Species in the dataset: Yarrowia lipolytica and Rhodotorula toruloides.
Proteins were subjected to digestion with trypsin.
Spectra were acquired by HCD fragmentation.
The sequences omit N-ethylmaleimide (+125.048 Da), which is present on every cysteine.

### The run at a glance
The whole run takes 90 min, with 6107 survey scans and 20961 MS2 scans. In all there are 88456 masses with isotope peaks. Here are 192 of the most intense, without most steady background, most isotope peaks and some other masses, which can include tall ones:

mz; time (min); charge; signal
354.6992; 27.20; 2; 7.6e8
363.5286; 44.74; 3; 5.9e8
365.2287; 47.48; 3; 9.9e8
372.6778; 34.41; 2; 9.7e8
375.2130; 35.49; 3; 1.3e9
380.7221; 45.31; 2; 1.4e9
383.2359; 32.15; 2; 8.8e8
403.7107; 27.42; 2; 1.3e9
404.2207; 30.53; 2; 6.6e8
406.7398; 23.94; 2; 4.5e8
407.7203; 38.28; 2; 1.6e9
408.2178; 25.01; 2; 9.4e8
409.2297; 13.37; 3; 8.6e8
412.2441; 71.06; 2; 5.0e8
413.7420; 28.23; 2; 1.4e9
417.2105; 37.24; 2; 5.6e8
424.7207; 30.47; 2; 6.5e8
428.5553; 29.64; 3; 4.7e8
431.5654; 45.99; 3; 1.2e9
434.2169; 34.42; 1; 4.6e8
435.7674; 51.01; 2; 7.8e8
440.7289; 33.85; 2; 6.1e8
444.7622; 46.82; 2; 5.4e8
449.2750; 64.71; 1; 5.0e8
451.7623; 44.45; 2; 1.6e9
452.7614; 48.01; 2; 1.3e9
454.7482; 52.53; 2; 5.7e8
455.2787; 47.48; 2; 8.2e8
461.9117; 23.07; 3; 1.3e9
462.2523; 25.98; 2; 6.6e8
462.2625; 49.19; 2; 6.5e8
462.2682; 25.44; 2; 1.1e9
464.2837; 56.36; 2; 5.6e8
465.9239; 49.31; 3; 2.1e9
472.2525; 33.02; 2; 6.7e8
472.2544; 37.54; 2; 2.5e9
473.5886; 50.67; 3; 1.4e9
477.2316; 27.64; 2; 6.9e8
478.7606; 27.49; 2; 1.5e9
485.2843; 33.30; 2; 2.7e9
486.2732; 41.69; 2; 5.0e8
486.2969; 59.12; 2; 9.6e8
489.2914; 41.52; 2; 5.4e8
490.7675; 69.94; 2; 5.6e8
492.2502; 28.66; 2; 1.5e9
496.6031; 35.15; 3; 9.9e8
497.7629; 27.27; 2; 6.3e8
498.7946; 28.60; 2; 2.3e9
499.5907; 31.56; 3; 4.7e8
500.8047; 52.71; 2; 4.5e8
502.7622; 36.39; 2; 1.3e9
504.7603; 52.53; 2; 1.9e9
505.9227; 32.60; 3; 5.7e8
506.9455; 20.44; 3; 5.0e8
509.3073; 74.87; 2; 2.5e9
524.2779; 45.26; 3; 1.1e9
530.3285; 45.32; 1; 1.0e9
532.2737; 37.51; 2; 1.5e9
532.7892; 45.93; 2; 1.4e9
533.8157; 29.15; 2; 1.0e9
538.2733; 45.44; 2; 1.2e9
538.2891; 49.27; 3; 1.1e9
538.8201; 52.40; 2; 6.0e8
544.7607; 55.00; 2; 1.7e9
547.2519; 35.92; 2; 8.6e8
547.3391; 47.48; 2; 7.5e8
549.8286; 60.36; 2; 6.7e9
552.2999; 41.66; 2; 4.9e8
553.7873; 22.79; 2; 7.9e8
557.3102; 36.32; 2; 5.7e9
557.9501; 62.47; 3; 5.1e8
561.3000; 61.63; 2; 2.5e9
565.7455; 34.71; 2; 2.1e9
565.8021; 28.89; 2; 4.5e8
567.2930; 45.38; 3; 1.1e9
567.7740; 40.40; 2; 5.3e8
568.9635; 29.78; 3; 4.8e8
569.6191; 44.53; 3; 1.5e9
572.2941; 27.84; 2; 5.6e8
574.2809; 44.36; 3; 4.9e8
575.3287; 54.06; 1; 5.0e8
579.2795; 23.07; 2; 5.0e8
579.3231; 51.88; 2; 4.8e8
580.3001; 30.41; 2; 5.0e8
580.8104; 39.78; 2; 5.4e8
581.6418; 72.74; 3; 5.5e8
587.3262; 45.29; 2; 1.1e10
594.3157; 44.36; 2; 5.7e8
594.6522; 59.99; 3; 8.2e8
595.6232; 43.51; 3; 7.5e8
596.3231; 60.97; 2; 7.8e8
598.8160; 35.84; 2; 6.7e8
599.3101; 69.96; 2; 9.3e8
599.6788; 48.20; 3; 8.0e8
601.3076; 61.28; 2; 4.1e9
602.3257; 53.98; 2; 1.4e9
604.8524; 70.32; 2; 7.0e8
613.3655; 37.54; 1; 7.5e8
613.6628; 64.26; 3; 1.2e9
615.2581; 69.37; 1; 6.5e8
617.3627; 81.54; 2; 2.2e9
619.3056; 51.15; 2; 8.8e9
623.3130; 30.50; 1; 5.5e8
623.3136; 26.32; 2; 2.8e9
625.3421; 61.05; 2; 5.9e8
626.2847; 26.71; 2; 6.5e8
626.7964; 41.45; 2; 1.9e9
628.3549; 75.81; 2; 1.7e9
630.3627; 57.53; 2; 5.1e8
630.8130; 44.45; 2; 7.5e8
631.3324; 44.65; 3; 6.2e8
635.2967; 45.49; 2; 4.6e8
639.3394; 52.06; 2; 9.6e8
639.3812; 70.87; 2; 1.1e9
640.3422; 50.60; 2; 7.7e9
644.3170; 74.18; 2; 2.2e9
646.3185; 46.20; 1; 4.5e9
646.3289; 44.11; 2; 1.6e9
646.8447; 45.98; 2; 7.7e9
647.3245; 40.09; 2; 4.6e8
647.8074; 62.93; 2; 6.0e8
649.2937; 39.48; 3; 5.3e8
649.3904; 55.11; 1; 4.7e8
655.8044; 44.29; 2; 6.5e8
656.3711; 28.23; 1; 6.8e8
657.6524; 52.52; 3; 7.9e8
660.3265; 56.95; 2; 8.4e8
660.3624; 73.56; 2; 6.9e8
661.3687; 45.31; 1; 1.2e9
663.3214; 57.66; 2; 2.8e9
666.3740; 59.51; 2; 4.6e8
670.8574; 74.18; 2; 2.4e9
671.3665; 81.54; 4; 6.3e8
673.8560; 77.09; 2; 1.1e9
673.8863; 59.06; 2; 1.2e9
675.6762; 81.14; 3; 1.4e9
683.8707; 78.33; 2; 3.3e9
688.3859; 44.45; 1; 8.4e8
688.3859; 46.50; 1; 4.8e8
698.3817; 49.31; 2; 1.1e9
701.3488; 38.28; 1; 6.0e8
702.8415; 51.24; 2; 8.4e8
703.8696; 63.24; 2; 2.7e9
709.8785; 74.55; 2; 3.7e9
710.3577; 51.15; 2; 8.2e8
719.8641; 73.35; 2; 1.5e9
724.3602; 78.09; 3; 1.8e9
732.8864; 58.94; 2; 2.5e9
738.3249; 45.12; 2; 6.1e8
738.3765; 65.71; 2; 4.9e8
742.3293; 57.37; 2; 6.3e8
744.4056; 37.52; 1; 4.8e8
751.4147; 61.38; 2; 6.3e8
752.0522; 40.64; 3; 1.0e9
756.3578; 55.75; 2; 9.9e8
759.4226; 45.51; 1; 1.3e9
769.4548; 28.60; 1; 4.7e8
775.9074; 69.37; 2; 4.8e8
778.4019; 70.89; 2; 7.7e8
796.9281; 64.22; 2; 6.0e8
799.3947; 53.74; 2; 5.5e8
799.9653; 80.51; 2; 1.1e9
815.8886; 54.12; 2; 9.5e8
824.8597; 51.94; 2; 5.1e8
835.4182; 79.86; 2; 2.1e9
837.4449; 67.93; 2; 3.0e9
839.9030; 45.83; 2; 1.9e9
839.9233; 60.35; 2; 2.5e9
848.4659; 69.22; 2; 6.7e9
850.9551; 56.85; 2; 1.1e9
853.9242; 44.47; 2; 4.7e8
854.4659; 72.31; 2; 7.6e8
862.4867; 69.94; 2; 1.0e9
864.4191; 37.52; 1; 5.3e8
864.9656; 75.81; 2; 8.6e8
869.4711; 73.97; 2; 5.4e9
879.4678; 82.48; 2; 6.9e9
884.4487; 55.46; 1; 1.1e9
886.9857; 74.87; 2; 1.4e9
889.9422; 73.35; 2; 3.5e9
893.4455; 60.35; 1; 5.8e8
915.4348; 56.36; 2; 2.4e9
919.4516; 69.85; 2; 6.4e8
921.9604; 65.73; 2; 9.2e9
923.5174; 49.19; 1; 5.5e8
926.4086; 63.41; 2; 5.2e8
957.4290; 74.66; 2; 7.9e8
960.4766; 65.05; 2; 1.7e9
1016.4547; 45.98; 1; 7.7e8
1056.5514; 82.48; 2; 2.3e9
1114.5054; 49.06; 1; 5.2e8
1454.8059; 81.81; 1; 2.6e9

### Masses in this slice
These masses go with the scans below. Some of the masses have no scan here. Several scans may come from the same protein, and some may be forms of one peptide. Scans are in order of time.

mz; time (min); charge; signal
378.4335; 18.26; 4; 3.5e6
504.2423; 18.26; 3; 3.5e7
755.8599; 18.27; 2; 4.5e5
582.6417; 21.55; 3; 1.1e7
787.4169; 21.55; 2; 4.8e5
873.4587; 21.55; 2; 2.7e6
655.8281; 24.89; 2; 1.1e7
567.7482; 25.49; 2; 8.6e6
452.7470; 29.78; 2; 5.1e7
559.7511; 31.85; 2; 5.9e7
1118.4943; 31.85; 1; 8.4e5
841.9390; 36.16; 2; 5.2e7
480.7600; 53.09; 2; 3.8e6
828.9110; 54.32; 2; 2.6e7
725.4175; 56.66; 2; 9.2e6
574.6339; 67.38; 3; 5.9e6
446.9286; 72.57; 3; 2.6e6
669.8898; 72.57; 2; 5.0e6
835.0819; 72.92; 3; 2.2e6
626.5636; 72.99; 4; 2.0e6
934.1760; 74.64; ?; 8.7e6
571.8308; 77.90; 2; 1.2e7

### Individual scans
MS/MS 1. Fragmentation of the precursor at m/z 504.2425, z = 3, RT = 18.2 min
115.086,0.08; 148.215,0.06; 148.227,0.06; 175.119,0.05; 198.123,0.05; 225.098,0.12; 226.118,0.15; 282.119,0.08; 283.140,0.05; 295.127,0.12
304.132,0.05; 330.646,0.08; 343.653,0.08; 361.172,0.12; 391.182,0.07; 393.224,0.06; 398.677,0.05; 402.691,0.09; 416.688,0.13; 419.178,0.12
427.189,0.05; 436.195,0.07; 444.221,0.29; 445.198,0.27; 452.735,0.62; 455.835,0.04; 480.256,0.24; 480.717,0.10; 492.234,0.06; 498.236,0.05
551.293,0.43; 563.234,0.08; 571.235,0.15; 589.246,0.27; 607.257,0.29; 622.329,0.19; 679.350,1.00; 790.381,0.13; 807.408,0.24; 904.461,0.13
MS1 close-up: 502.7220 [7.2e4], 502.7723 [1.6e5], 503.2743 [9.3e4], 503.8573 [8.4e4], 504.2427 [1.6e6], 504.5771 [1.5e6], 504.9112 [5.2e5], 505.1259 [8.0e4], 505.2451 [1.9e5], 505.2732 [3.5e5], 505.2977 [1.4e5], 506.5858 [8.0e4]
Identified fragments:
mz,ion
679.35,y7
452.74,y9²⁺
551.29,y5
607.26,b6
444.22,y9-NH3²⁺
445.20,b9²⁺
589.25,b6-H2O
807.41,y8
480.26,y4
622.33,y6
226.12,int. PQ
790.38,y8-NH3
904.46,y9
416.69,b8²⁺
225.10,b2
295.13,b6-H2O²⁺
419.18,b4
480.72,b10²⁺
343.65,b7-H2O²⁺
282.12,b3
436.20,b9-H2O²⁺
391.18,a4
393.22,y3
175.12,y1
198.12,int. PQ-CO
304.13,b6²⁺
498.24,prec-H2O³⁺
283.14,int. PQG
Ranked matches:
#1 SHGHSTPQGAASFAR, probability 99%

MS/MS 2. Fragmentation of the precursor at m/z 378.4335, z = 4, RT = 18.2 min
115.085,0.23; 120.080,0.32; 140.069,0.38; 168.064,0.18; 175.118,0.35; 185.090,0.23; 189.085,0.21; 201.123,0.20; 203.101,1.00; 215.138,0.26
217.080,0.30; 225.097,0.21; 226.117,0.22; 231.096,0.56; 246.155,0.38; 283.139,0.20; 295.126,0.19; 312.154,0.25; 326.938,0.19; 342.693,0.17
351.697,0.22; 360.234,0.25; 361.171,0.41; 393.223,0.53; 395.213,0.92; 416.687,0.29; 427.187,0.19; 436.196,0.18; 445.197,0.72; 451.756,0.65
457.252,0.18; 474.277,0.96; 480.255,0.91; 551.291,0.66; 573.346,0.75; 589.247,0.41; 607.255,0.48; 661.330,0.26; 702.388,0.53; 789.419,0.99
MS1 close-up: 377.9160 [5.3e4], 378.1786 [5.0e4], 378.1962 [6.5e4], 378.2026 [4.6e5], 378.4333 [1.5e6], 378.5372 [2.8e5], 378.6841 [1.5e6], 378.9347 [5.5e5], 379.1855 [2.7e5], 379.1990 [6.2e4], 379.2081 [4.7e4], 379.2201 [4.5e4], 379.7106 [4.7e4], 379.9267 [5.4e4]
The same neutral mass as scan 1, at another charge and at about the same time. The peaks in common include scan 1's b2, b6, b8²⁺, b9²⁺, y1, y3, y4 and y5.
Identified fragments:
mz,ion
480.26,y4
445.20,b9²⁺
551.29,y5
393.22,y3
607.26,b6
589.25,b6-H2O
246.16,y2
175.12,y1
120.08,Imm-F
416.69,b8²⁺
225.10,b2
283.14,int. PQG
295.13,b6-H2O²⁺
436.20,b9-H2O²⁺
Ranked matches:
#1 SHGHSTPQGAASFAR, probability 99%
Likely interfering peptide: TELSEVNGRK/3 at m/z 378.20, with b2 231.10, y3 360.23, y4 474.28, y5 573.35, y6 702.39, y7 789.42

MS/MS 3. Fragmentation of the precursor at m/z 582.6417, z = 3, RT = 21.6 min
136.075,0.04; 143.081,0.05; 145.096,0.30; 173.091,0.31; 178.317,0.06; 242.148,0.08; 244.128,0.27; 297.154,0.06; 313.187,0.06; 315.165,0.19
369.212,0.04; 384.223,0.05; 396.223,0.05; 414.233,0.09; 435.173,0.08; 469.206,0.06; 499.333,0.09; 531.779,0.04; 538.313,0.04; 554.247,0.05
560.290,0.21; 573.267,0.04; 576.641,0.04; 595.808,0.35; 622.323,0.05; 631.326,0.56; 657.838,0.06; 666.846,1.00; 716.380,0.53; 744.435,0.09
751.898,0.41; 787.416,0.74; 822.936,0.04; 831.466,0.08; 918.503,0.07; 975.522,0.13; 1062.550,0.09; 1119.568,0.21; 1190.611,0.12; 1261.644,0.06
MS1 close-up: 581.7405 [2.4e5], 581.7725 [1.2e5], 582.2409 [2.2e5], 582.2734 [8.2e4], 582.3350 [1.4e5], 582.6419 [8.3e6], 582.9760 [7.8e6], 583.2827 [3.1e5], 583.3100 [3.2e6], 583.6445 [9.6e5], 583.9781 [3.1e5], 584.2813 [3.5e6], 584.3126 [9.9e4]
Identified fragments:
mz,ion
666.85,y15²⁺
787.42,y18²⁺
631.33,y14²⁺
716.38,y16²⁺
751.90,y17²⁺
595.81,y13²⁺
173.09,b2
145.10,a2
244.13,b3
560.29,y12²⁺
1119.57,y12
315.17,b4
975.52,y10
1190.61,y13
1062.55,y11
744.44,y7
499.33,y4
414.23,b5
831.47,y8
242.15,int. AAV
918.50,y9
1261.64,y14
657.84,y15-H2O²⁺
297.15,b4-H2O
313.19,int. AAAV
396.22,b5-H2O
622.32,y14-H2O²⁺
143.08,int. AA
576.64,prec-H2O³⁺
822.94,y19²⁺
531.78,y11²⁺
Ranked matches:
#1 TAAAVAAAGSGSSGSTPVRK, probability 99%

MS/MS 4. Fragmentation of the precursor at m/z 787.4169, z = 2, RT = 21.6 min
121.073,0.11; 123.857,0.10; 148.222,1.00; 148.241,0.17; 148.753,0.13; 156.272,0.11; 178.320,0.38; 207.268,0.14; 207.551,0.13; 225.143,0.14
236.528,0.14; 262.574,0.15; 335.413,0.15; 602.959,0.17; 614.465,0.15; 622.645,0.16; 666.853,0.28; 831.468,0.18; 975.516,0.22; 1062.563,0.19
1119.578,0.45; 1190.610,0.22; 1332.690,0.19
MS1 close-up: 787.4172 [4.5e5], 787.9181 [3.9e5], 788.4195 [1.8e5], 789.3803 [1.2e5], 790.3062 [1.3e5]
Compared with scan 3, the neutral mass is about 172.08 Da lighter. The two peak together, so the shorter may have broken off the longer in the ion source. Recurring here: scan 3's y8, y10, y11, y12, y13 and y15²⁺.
Identified fragments:
mz,ion
1119.58,y12
666.85,y15²⁺
975.52,y10
1190.61,y13
1332.69,y15
1062.56,y11
831.47,y8
Ranked matches:
#1 AAVAAAGSGSSGSTPVRK, probability 90%

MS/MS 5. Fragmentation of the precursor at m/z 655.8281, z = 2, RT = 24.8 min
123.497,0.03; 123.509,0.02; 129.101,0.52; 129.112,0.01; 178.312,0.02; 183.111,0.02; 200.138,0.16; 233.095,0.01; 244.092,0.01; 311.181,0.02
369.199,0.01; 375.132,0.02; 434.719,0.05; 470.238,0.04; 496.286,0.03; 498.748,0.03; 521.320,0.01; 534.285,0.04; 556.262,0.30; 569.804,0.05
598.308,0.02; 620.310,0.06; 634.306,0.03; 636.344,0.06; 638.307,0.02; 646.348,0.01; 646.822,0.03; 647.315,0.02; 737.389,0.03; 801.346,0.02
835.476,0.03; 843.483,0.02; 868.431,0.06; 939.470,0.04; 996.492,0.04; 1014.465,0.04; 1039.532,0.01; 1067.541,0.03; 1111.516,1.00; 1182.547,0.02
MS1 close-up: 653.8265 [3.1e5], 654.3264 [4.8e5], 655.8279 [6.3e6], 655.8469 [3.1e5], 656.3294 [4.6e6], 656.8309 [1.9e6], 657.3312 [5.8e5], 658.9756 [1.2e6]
Identified fragments:
mz,ion
1111.52,y9
556.26,y9²⁺
200.14,b2
646.82,prec-H2O²⁺
183.11,b2-NH3
647.32,prec-NH3²⁺
375.13,y2
1182.55,y10
Ranked matches:
#1 KALTGEAHKQC, probability 75%

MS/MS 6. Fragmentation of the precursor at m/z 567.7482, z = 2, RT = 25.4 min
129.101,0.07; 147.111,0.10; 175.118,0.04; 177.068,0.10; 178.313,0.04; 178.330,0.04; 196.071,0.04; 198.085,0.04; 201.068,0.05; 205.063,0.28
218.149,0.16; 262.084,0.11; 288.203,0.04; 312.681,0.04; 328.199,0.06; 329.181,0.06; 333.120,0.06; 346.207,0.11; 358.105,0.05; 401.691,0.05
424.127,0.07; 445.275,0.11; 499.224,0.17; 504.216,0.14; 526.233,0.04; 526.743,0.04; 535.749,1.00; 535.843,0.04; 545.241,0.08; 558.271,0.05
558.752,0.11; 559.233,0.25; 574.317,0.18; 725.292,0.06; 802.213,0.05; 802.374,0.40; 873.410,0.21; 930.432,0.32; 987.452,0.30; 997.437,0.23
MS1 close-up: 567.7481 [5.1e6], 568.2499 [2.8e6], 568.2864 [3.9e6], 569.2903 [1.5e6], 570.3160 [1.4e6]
Identified fragments:
mz,ion
535.75,prec-CH4SO²⁺
802.37,y6
930.43,y8
987.45,y9
205.06,b2
559.23,prec-NH3²⁺
873.41,y7
574.32,y5
218.15,y2
262.08,b3
346.21,y3
445.28,y4
177.07,a2
147.11,y1
129.10,y1-H2O
328.20,y3-H2O
333.12,b4
725.29,b7-CH4SO
329.18,y3-NH3
401.69,y6²⁺
358.11,int. CE
198.09,b3-CH4SO
Ranked matches:
#1 M(ox)GGACEVQAK, probability 99%

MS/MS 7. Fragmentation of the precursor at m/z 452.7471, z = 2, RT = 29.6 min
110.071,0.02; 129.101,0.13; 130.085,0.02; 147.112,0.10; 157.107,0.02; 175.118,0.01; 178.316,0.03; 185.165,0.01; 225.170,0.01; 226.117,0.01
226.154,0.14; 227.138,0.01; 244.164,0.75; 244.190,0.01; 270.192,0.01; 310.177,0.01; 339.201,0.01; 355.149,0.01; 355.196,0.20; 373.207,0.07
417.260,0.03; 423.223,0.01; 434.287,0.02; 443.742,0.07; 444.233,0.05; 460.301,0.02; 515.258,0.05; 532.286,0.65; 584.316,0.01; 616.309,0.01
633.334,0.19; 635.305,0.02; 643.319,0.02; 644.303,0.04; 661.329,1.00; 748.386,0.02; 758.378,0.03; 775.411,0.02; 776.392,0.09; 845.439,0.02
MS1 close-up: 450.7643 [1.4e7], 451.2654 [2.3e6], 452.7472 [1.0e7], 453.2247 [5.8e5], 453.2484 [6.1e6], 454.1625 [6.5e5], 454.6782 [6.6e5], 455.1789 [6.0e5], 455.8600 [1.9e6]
Identified fragments:
mz,ion
661.33,b5
244.16,y2
532.29,b4
355.20,y3-H2O
633.33,a5
226.15,y2-H2O
129.10,y1-H2O
147.11,y1
443.74,prec-H2O²⁺
373.21,y3
515.26,b4-NH3
444.23,prec-NH3²⁺
644.30,b5-NH3
417.26,b3
758.38,b6
130.09,y1-NH3
643.32,b5-H2O
748.39,y6
635.31,y5
227.14,y2-NH3
270.19,b2
Ranked matches:
#1 RLFDEPK, probability 99%

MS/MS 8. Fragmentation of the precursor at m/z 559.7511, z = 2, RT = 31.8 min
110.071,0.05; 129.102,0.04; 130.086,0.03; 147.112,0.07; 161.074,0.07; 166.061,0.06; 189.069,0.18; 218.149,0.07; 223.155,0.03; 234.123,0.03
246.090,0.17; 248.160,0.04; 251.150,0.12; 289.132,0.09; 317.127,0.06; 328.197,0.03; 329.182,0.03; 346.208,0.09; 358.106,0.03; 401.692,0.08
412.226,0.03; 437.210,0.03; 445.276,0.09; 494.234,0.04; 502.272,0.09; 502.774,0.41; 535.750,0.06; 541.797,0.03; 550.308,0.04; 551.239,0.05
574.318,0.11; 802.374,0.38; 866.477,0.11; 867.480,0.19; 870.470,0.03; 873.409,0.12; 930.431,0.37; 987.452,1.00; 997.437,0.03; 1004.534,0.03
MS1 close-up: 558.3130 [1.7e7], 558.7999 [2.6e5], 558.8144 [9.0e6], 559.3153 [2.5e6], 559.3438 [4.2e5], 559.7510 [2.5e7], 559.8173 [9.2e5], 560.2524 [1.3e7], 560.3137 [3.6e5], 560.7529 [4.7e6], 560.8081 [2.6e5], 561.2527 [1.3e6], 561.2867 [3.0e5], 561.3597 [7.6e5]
Relative to scan 6, this peptide measures about 15.99 Da lighter. Recurring here: that scan's y3, y4, y5, y6, y6²⁺, y7, y8 and y9. Shifted by that mass: scan 6's b2 to 189.07, b3 to 246.09, b4 to 317.13.
Identified fragments:
mz,ion
987.45,y9
802.37,y6
930.43,y8
189.07,b2
246.09,b3
873.41,y7
574.32,y5
445.28,y4
346.21,y3
289.13,a4
401.69,y6²⁺
218.15,y2
147.11,y1
161.07,a2
317.13,b4
551.24,prec-NH3²⁺
494.23,y9²⁺
129.10,y1-H2O
437.21,y7²⁺
358.11,int. CE
328.20,y3-H2O
130.09,y1-NH3
329.18,y3-NH3
Ranked matches:
#1 MGGACEVQAK, probability 99%

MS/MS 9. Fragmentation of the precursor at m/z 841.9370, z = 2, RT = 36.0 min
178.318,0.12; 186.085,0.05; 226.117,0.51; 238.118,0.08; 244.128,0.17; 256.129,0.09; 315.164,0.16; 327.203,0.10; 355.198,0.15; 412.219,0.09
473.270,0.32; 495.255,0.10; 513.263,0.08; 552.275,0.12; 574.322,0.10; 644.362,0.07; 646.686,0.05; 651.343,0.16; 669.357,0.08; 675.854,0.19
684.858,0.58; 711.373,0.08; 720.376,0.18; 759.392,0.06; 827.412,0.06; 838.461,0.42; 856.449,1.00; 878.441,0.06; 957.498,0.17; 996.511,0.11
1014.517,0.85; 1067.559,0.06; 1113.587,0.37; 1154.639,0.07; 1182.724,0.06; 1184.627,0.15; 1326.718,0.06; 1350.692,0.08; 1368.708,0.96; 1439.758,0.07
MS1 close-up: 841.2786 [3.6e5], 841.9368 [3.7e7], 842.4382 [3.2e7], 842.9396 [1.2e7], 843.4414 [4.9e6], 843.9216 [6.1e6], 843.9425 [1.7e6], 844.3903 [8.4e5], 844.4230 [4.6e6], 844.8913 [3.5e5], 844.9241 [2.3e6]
Identified fragments:
mz,ion
856.45,y10
1368.71,y16
1014.52,y12
684.86,y16²⁺
226.12,b3-H2O
1113.59,y13
473.27,y5
675.85,y16-H2O²⁺
720.38,y17²⁺
957.50,y11
244.13,b3
315.16,b4
651.34,b8-H2O
1184.63,y14
355.20,int. SVAP
552.28,b7-H2O
996.51,y12-H2O
574.32,y6
256.13,int. APS
412.22,b5
711.37,y17-H2O²⁺
1350.69,y16-H2O
238.12,int. APS-H2O
513.26,int. PSAVGT
669.36,b8
1439.76,y17
827.41,b10
759.39,y9
186.09,int. GGA
Ranked matches:
#1 GSVAPSAVGTPGGATPSAAK, probability 99%

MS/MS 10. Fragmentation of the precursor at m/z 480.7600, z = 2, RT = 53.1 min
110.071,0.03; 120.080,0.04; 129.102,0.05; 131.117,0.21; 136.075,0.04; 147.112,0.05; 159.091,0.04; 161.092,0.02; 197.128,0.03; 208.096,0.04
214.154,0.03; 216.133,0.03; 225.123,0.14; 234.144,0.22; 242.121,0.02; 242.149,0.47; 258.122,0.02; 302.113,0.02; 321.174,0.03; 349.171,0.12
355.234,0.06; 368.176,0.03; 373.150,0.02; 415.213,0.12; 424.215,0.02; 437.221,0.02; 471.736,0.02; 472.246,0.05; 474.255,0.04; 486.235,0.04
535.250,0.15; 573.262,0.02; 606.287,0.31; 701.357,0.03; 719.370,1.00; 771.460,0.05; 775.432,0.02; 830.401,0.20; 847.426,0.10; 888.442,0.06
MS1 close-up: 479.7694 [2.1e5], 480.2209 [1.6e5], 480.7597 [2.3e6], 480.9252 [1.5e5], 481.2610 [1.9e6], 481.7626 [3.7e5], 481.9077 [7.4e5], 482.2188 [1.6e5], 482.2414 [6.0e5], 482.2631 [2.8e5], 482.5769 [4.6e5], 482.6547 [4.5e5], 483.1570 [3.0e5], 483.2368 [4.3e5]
Identified fragments:
mz,ion
719.37,y6
242.15,b2
606.29,y5
234.14,y2
830.40,y7-NH3
535.25,y4
225.12,b2-NH3
349.17,y3
415.21,y7-H2O²⁺
847.43,y7
355.23,b3
147.11,y1
129.10,y1-H2O
472.25,prec-NH3²⁺
486.24,int. LAWD
159.09,Imm-W
214.15,a2
701.36,y6-H2O
216.13,y2-H2O
258.12,int. AW
302.11,int. WD
424.22,y7²⁺
373.15,int. AWD
Ranked matches:
#1 LQLAWDSK, probability 99%

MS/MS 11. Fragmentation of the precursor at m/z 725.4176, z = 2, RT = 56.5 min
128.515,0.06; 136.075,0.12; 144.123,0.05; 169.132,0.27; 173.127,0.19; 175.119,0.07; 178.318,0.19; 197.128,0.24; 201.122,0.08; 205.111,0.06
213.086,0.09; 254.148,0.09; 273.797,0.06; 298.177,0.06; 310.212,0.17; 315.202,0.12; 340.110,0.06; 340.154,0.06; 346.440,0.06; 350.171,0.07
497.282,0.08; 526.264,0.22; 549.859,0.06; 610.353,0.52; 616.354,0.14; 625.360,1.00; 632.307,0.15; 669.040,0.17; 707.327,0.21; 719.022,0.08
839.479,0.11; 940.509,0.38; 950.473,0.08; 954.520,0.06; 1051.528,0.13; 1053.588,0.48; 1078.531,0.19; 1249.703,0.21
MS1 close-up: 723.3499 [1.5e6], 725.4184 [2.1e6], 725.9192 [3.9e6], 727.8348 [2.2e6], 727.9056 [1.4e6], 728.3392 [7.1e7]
Identified fragments:
mz,ion
625.36,y12²⁺
610.35,y6
1053.59,y10
940.51,y9
169.13,int. PV-CO
197.13,int. PV
1249.70,y12
173.13,a2
310.21,int. IPV
616.35,y12-H2O²⁺
315.20,y3
839.48,y8
201.12,b2
298.18,b3
Ranked matches:
#1 SIPVLTTQPPTPAK, probability 99%

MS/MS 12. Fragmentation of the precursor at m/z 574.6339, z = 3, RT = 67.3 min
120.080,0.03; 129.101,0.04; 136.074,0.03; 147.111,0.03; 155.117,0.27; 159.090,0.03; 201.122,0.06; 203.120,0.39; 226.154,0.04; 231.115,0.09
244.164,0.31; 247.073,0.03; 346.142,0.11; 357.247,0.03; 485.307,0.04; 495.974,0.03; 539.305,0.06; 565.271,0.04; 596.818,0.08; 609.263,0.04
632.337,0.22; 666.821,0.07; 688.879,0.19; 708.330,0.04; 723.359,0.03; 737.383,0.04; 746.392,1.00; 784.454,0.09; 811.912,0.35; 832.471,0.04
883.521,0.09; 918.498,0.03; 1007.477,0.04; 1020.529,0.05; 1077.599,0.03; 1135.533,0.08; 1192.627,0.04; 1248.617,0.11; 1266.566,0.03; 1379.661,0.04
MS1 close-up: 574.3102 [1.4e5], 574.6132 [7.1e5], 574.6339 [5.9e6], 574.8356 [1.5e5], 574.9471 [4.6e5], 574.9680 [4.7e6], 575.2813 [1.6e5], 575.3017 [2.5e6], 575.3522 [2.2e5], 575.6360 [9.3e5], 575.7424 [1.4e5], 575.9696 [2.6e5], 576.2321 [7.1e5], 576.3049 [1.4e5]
Identified fragments: no assignments
Ranked matches: no confident match

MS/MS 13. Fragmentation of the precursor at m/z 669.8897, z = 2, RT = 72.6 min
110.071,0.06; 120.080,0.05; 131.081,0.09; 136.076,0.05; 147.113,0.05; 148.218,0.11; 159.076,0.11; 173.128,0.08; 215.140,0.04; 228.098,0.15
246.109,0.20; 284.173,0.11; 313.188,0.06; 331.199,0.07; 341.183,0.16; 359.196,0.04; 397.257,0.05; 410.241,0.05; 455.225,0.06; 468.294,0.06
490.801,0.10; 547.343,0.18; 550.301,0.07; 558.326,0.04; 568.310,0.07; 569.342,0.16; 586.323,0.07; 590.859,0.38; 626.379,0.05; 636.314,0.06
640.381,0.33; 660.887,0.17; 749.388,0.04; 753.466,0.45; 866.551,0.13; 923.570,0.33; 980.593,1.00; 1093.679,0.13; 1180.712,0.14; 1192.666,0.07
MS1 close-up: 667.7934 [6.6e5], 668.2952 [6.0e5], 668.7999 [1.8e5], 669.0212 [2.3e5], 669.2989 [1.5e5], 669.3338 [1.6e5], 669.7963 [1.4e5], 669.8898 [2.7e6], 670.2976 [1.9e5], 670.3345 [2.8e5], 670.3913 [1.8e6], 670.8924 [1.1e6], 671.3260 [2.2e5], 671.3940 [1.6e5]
Identified fragments:
mz,ion
980.59,y10
753.47,y7
590.86,y12²⁺
923.57,y9
640.38,y6
246.11,b3
547.34,y11²⁺
660.89,prec-H2O²⁺
341.18,b4-H2O
569.34,y5
228.10,b3-H2O
1180.71,y12
866.55,y8
1093.68,y11
159.08,b2
284.17,y2
490.80,y10²⁺
131.08,a2
331.20,a4
568.31,b7-H2O
1192.67,b13
586.32,b7
468.29,y4
455.23,b6-H2O
110.07,Imm-H
397.26,y3
626.38,y13²⁺
147.11,y1
359.20,b4
558.33,a7
Ranked matches:
#1 SASLGGLLATALHK, probability 99%

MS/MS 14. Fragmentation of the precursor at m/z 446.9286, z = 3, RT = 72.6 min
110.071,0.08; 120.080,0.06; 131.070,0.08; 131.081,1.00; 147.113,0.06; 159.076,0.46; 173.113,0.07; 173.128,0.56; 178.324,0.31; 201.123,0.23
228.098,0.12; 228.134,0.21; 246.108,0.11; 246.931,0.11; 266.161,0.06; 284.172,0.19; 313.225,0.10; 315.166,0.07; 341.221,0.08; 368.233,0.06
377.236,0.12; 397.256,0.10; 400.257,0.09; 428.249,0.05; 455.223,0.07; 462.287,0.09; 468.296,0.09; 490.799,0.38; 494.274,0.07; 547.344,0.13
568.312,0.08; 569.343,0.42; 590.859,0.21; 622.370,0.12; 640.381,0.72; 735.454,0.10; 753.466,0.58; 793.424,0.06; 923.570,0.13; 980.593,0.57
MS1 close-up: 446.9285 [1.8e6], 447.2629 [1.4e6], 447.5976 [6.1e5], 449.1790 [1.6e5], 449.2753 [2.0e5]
The same neutral mass as scan 13, at another charge and at about the same time. The peaks in common include scan 13's y5, y6, y7, y9, y10, y10²⁺, y11²⁺ and y12²⁺.
Identified fragments:
mz,ion
131.08,a2
640.38,y6
753.47,y7
980.59,y10
173.13,int. SL-CO
159.08,b2
569.34,y5
490.80,y10²⁺
201.12,int. SL
590.86,y12²⁺
228.13,int. LGG
284.17,y2
547.34,y11²⁺
923.57,y9
377.24,y7²⁺
228.10,b3-H2O
622.37,y6-H2O
246.11,b3
397.26,y3
735.45,y7-H2O
468.30,y4
462.29,y9²⁺
568.31,b7-H2O
110.07,Imm-H
341.22,int. LGGL
455.22,b6-H2O
315.17,int. SLGG
266.16,y2-H2O
368.23,y7-H2O²⁺
147.11,y1
Ranked matches:
#1 SASLGGLLATALHK, probability 99%

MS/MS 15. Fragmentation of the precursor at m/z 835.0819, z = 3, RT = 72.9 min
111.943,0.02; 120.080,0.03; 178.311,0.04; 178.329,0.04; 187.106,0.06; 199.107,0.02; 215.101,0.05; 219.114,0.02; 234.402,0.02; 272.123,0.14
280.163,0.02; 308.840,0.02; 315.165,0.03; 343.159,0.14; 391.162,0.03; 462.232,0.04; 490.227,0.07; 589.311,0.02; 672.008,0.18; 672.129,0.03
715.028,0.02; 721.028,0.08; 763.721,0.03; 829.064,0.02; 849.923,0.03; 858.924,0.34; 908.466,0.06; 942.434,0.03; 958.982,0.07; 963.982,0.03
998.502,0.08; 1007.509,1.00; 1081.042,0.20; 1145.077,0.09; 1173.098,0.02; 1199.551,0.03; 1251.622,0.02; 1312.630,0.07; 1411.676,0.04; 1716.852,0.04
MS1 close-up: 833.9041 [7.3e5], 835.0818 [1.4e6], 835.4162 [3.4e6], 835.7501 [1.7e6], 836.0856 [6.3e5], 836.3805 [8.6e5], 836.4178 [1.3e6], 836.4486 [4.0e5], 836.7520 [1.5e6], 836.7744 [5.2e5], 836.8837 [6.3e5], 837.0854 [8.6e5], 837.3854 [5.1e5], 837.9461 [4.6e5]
Identified fragments:
mz,ion
1007.51,y17²⁺
858.92,y14²⁺
1081.04,y18²⁺
343.16,b4
272.12,b3
1145.08,y20²⁺
998.50,y17-H2O²⁺
1312.63,y10
958.98,y16²⁺
490.23,b5
187.11,a2
908.47,y15²⁺
215.10,b2
462.23,a5
1411.68,y11
1716.85,y14
1199.55,y9
315.17,a4
849.92,b16²⁺
120.08,Imm-F
763.72,y20³⁺
942.43,y7
829.06,prec-H2O³⁺
589.31,y4
199.11,int. PT
219.11,int. AF
Ranked matches:
#1 DVGAFPTVPAHVLQEHTDEVWR, probability 99%

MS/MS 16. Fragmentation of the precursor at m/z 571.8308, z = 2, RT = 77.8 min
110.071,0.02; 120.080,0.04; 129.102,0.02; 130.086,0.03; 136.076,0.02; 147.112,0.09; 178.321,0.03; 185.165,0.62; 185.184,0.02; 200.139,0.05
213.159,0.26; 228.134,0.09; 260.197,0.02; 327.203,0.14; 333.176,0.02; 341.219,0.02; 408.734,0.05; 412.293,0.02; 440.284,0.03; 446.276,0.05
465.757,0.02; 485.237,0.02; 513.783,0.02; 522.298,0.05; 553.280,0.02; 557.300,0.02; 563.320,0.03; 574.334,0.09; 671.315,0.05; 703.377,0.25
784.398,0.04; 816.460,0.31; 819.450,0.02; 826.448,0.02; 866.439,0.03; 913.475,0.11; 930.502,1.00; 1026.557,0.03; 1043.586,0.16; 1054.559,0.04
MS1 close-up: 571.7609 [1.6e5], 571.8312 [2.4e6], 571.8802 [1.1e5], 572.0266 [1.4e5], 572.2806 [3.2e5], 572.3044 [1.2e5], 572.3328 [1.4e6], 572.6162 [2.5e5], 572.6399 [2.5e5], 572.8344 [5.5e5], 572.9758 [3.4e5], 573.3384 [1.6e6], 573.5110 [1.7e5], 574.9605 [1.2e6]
Identified fragments:
mz,ion
930.50,y7
185.17,a2
816.46,y6
213.16,b2
703.38,y5
1043.59,y8
327.20,b3
913.48,y7-NH3
228.13,int. LN
147.11,y1
574.33,y4
446.28,y3
522.30,y8²⁺
200.14,int. LN-CO
408.73,y6²⁺
563.32,prec-NH3²⁺
1026.56,y8-NH3
130.09,y1-NH3
440.28,b4
866.44,b7-NH3
260.20,y2
465.76,y7²⁺
341.22,int. LNL
412.29,a4
129.10,y1-H2O
485.24,int. NLEQ
513.78,y8-NH3²⁺
Ranked matches:
#1 VLNLEQWIK, probability 99%

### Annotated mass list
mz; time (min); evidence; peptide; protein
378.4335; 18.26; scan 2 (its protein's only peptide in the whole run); SHGHSTPQGAASFAR; Beta-lactamase-like protein (A0A0K3C7Z1) (rests on one peptide)
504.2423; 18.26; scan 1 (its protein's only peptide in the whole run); SHGHSTPQGAASFAR; Beta-lactamase-like protein (A0A0K3C7Z1) (rests on one peptide)
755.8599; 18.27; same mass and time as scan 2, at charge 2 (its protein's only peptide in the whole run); SHGHSTPQGAASFAR; Beta-lactamase-like protein (A0A0K3C7Z1) (rests on one peptide)
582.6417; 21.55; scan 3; TAAAVAAAGSGSSGSTPVRK; BY PROTMAP: gi|342319566|gb|EGU11513.1| Proteophosphoglycan ppg4 [Rhodotorula glutinis ATCC 204091] (A0A0K3CBW3)
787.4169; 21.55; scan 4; AAVAAAGSGSSGSTPVRK; BY PROTMAP: gi|342319566|gb|EGU11513.1| Proteophosphoglycan ppg4 [Rhodotorula glutinis ATCC 204091] (A0A0K3CBW3)
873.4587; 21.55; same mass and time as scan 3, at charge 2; TAAAVAAAGSGSSGSTPVRK; BY PROTMAP: gi|342319566|gb|EGU11513.1| Proteophosphoglycan ppg4 [Rhodotorula glutinis ATCC 204091] (A0A0K3CBW3)
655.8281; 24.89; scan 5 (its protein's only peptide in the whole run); KALTGEAHKQC (uncertain); RHTO0S08e01904g1_1 (A0A061B6I4), if the peptide is right (rests on one peptide)
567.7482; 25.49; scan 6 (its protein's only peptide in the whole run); M(ox)GGACEVQAK; CHCH domain protein (A0A511KAJ4) (rests on one peptide)
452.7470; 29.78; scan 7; RLFDEPK; Histidine biosynthesis trifunctional protein (A0A2S9ZW91)
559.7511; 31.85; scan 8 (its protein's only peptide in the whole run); MGGACEVQAK; CHCH domain protein (A0A511KAJ4) (rests on one peptide)
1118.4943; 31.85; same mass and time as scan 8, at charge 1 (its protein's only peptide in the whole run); MGGACEVQAK; CHCH domain protein (A0A511KAJ4) (rests on one peptide)
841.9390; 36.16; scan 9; GSVAPSAVGTPGGATPSAAK; BY PROTMAP: gi|342319566|gb|EGU11513.1| Proteophosphoglycan ppg4 [Rhodotorula glutinis ATCC 204091] (A0A0K3CBW3)
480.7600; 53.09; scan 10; LQLAWDSK; RHTO0S02e00782g1_1 (A0A061ANQ0)
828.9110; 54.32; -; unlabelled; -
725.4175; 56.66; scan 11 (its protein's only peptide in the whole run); SIPVLTTQPPTPAK; polynucleotide adenylyltransferase (A0A0K3CP47) (rests on one peptide)
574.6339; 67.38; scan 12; unlabelled; -
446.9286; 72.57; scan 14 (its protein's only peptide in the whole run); SASLGGLLATALHK; RHTO0S15e02102g1_1 (A0A061BL50) (rests on one peptide)
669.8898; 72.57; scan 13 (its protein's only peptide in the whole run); SASLGGLLATALHK; RHTO0S15e02102g1_1 (A0A061BL50) (rests on one peptide)
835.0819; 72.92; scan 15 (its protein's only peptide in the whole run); DVGAFPTVPAHVLQEHTDEVWR; BY PROTMAP: gi|472587646|gb|EMS25142.1| catabolite degradation protein [Rhodosporidium toruloides NP11] gi|647398702|emb|CDR42863.1| RHTO0S07e04896g1_1 [Rhodosporidium toruloides] (A0A0K3CH17) (rests on one peptide)
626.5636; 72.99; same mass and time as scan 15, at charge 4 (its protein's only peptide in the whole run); DVGAFPTVPAHVLQEHTDEVWR; BY PROTMAP: gi|472587646|gb|EMS25142.1| catabolite degradation protein [Rhodosporidium toruloides NP11] gi|647398702|emb|CDR42863.1| RHTO0S07e04896g1_1 [Rhodosporidium toruloides] (A0A0K3CH17) (rests on one peptide)
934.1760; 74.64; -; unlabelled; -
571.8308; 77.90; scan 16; VLNLEQWIK; RHTO0S02e00782g1_1 (A0A061ANQ0)

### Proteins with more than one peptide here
- Scans 3, 4 and 9: 3 peptides of BY PROTMAP: gi|342319566|gb|EGU11513.1| Proteophosphoglycan ppg4 [Rhodotorula glutinis ATCC 204091] (FGENESH: predicted gene_6.22, A0A0K3CBW3). These scans cover residues 402-421 and 450-469 of its 632 residues.
- Scans 10 and 16: 2 peptides of RHTO0S02e00782g1_1 (RHTO0S_02e00782g, A0A061ANQ0). These scans cover residues 246-262 of its 598 residues.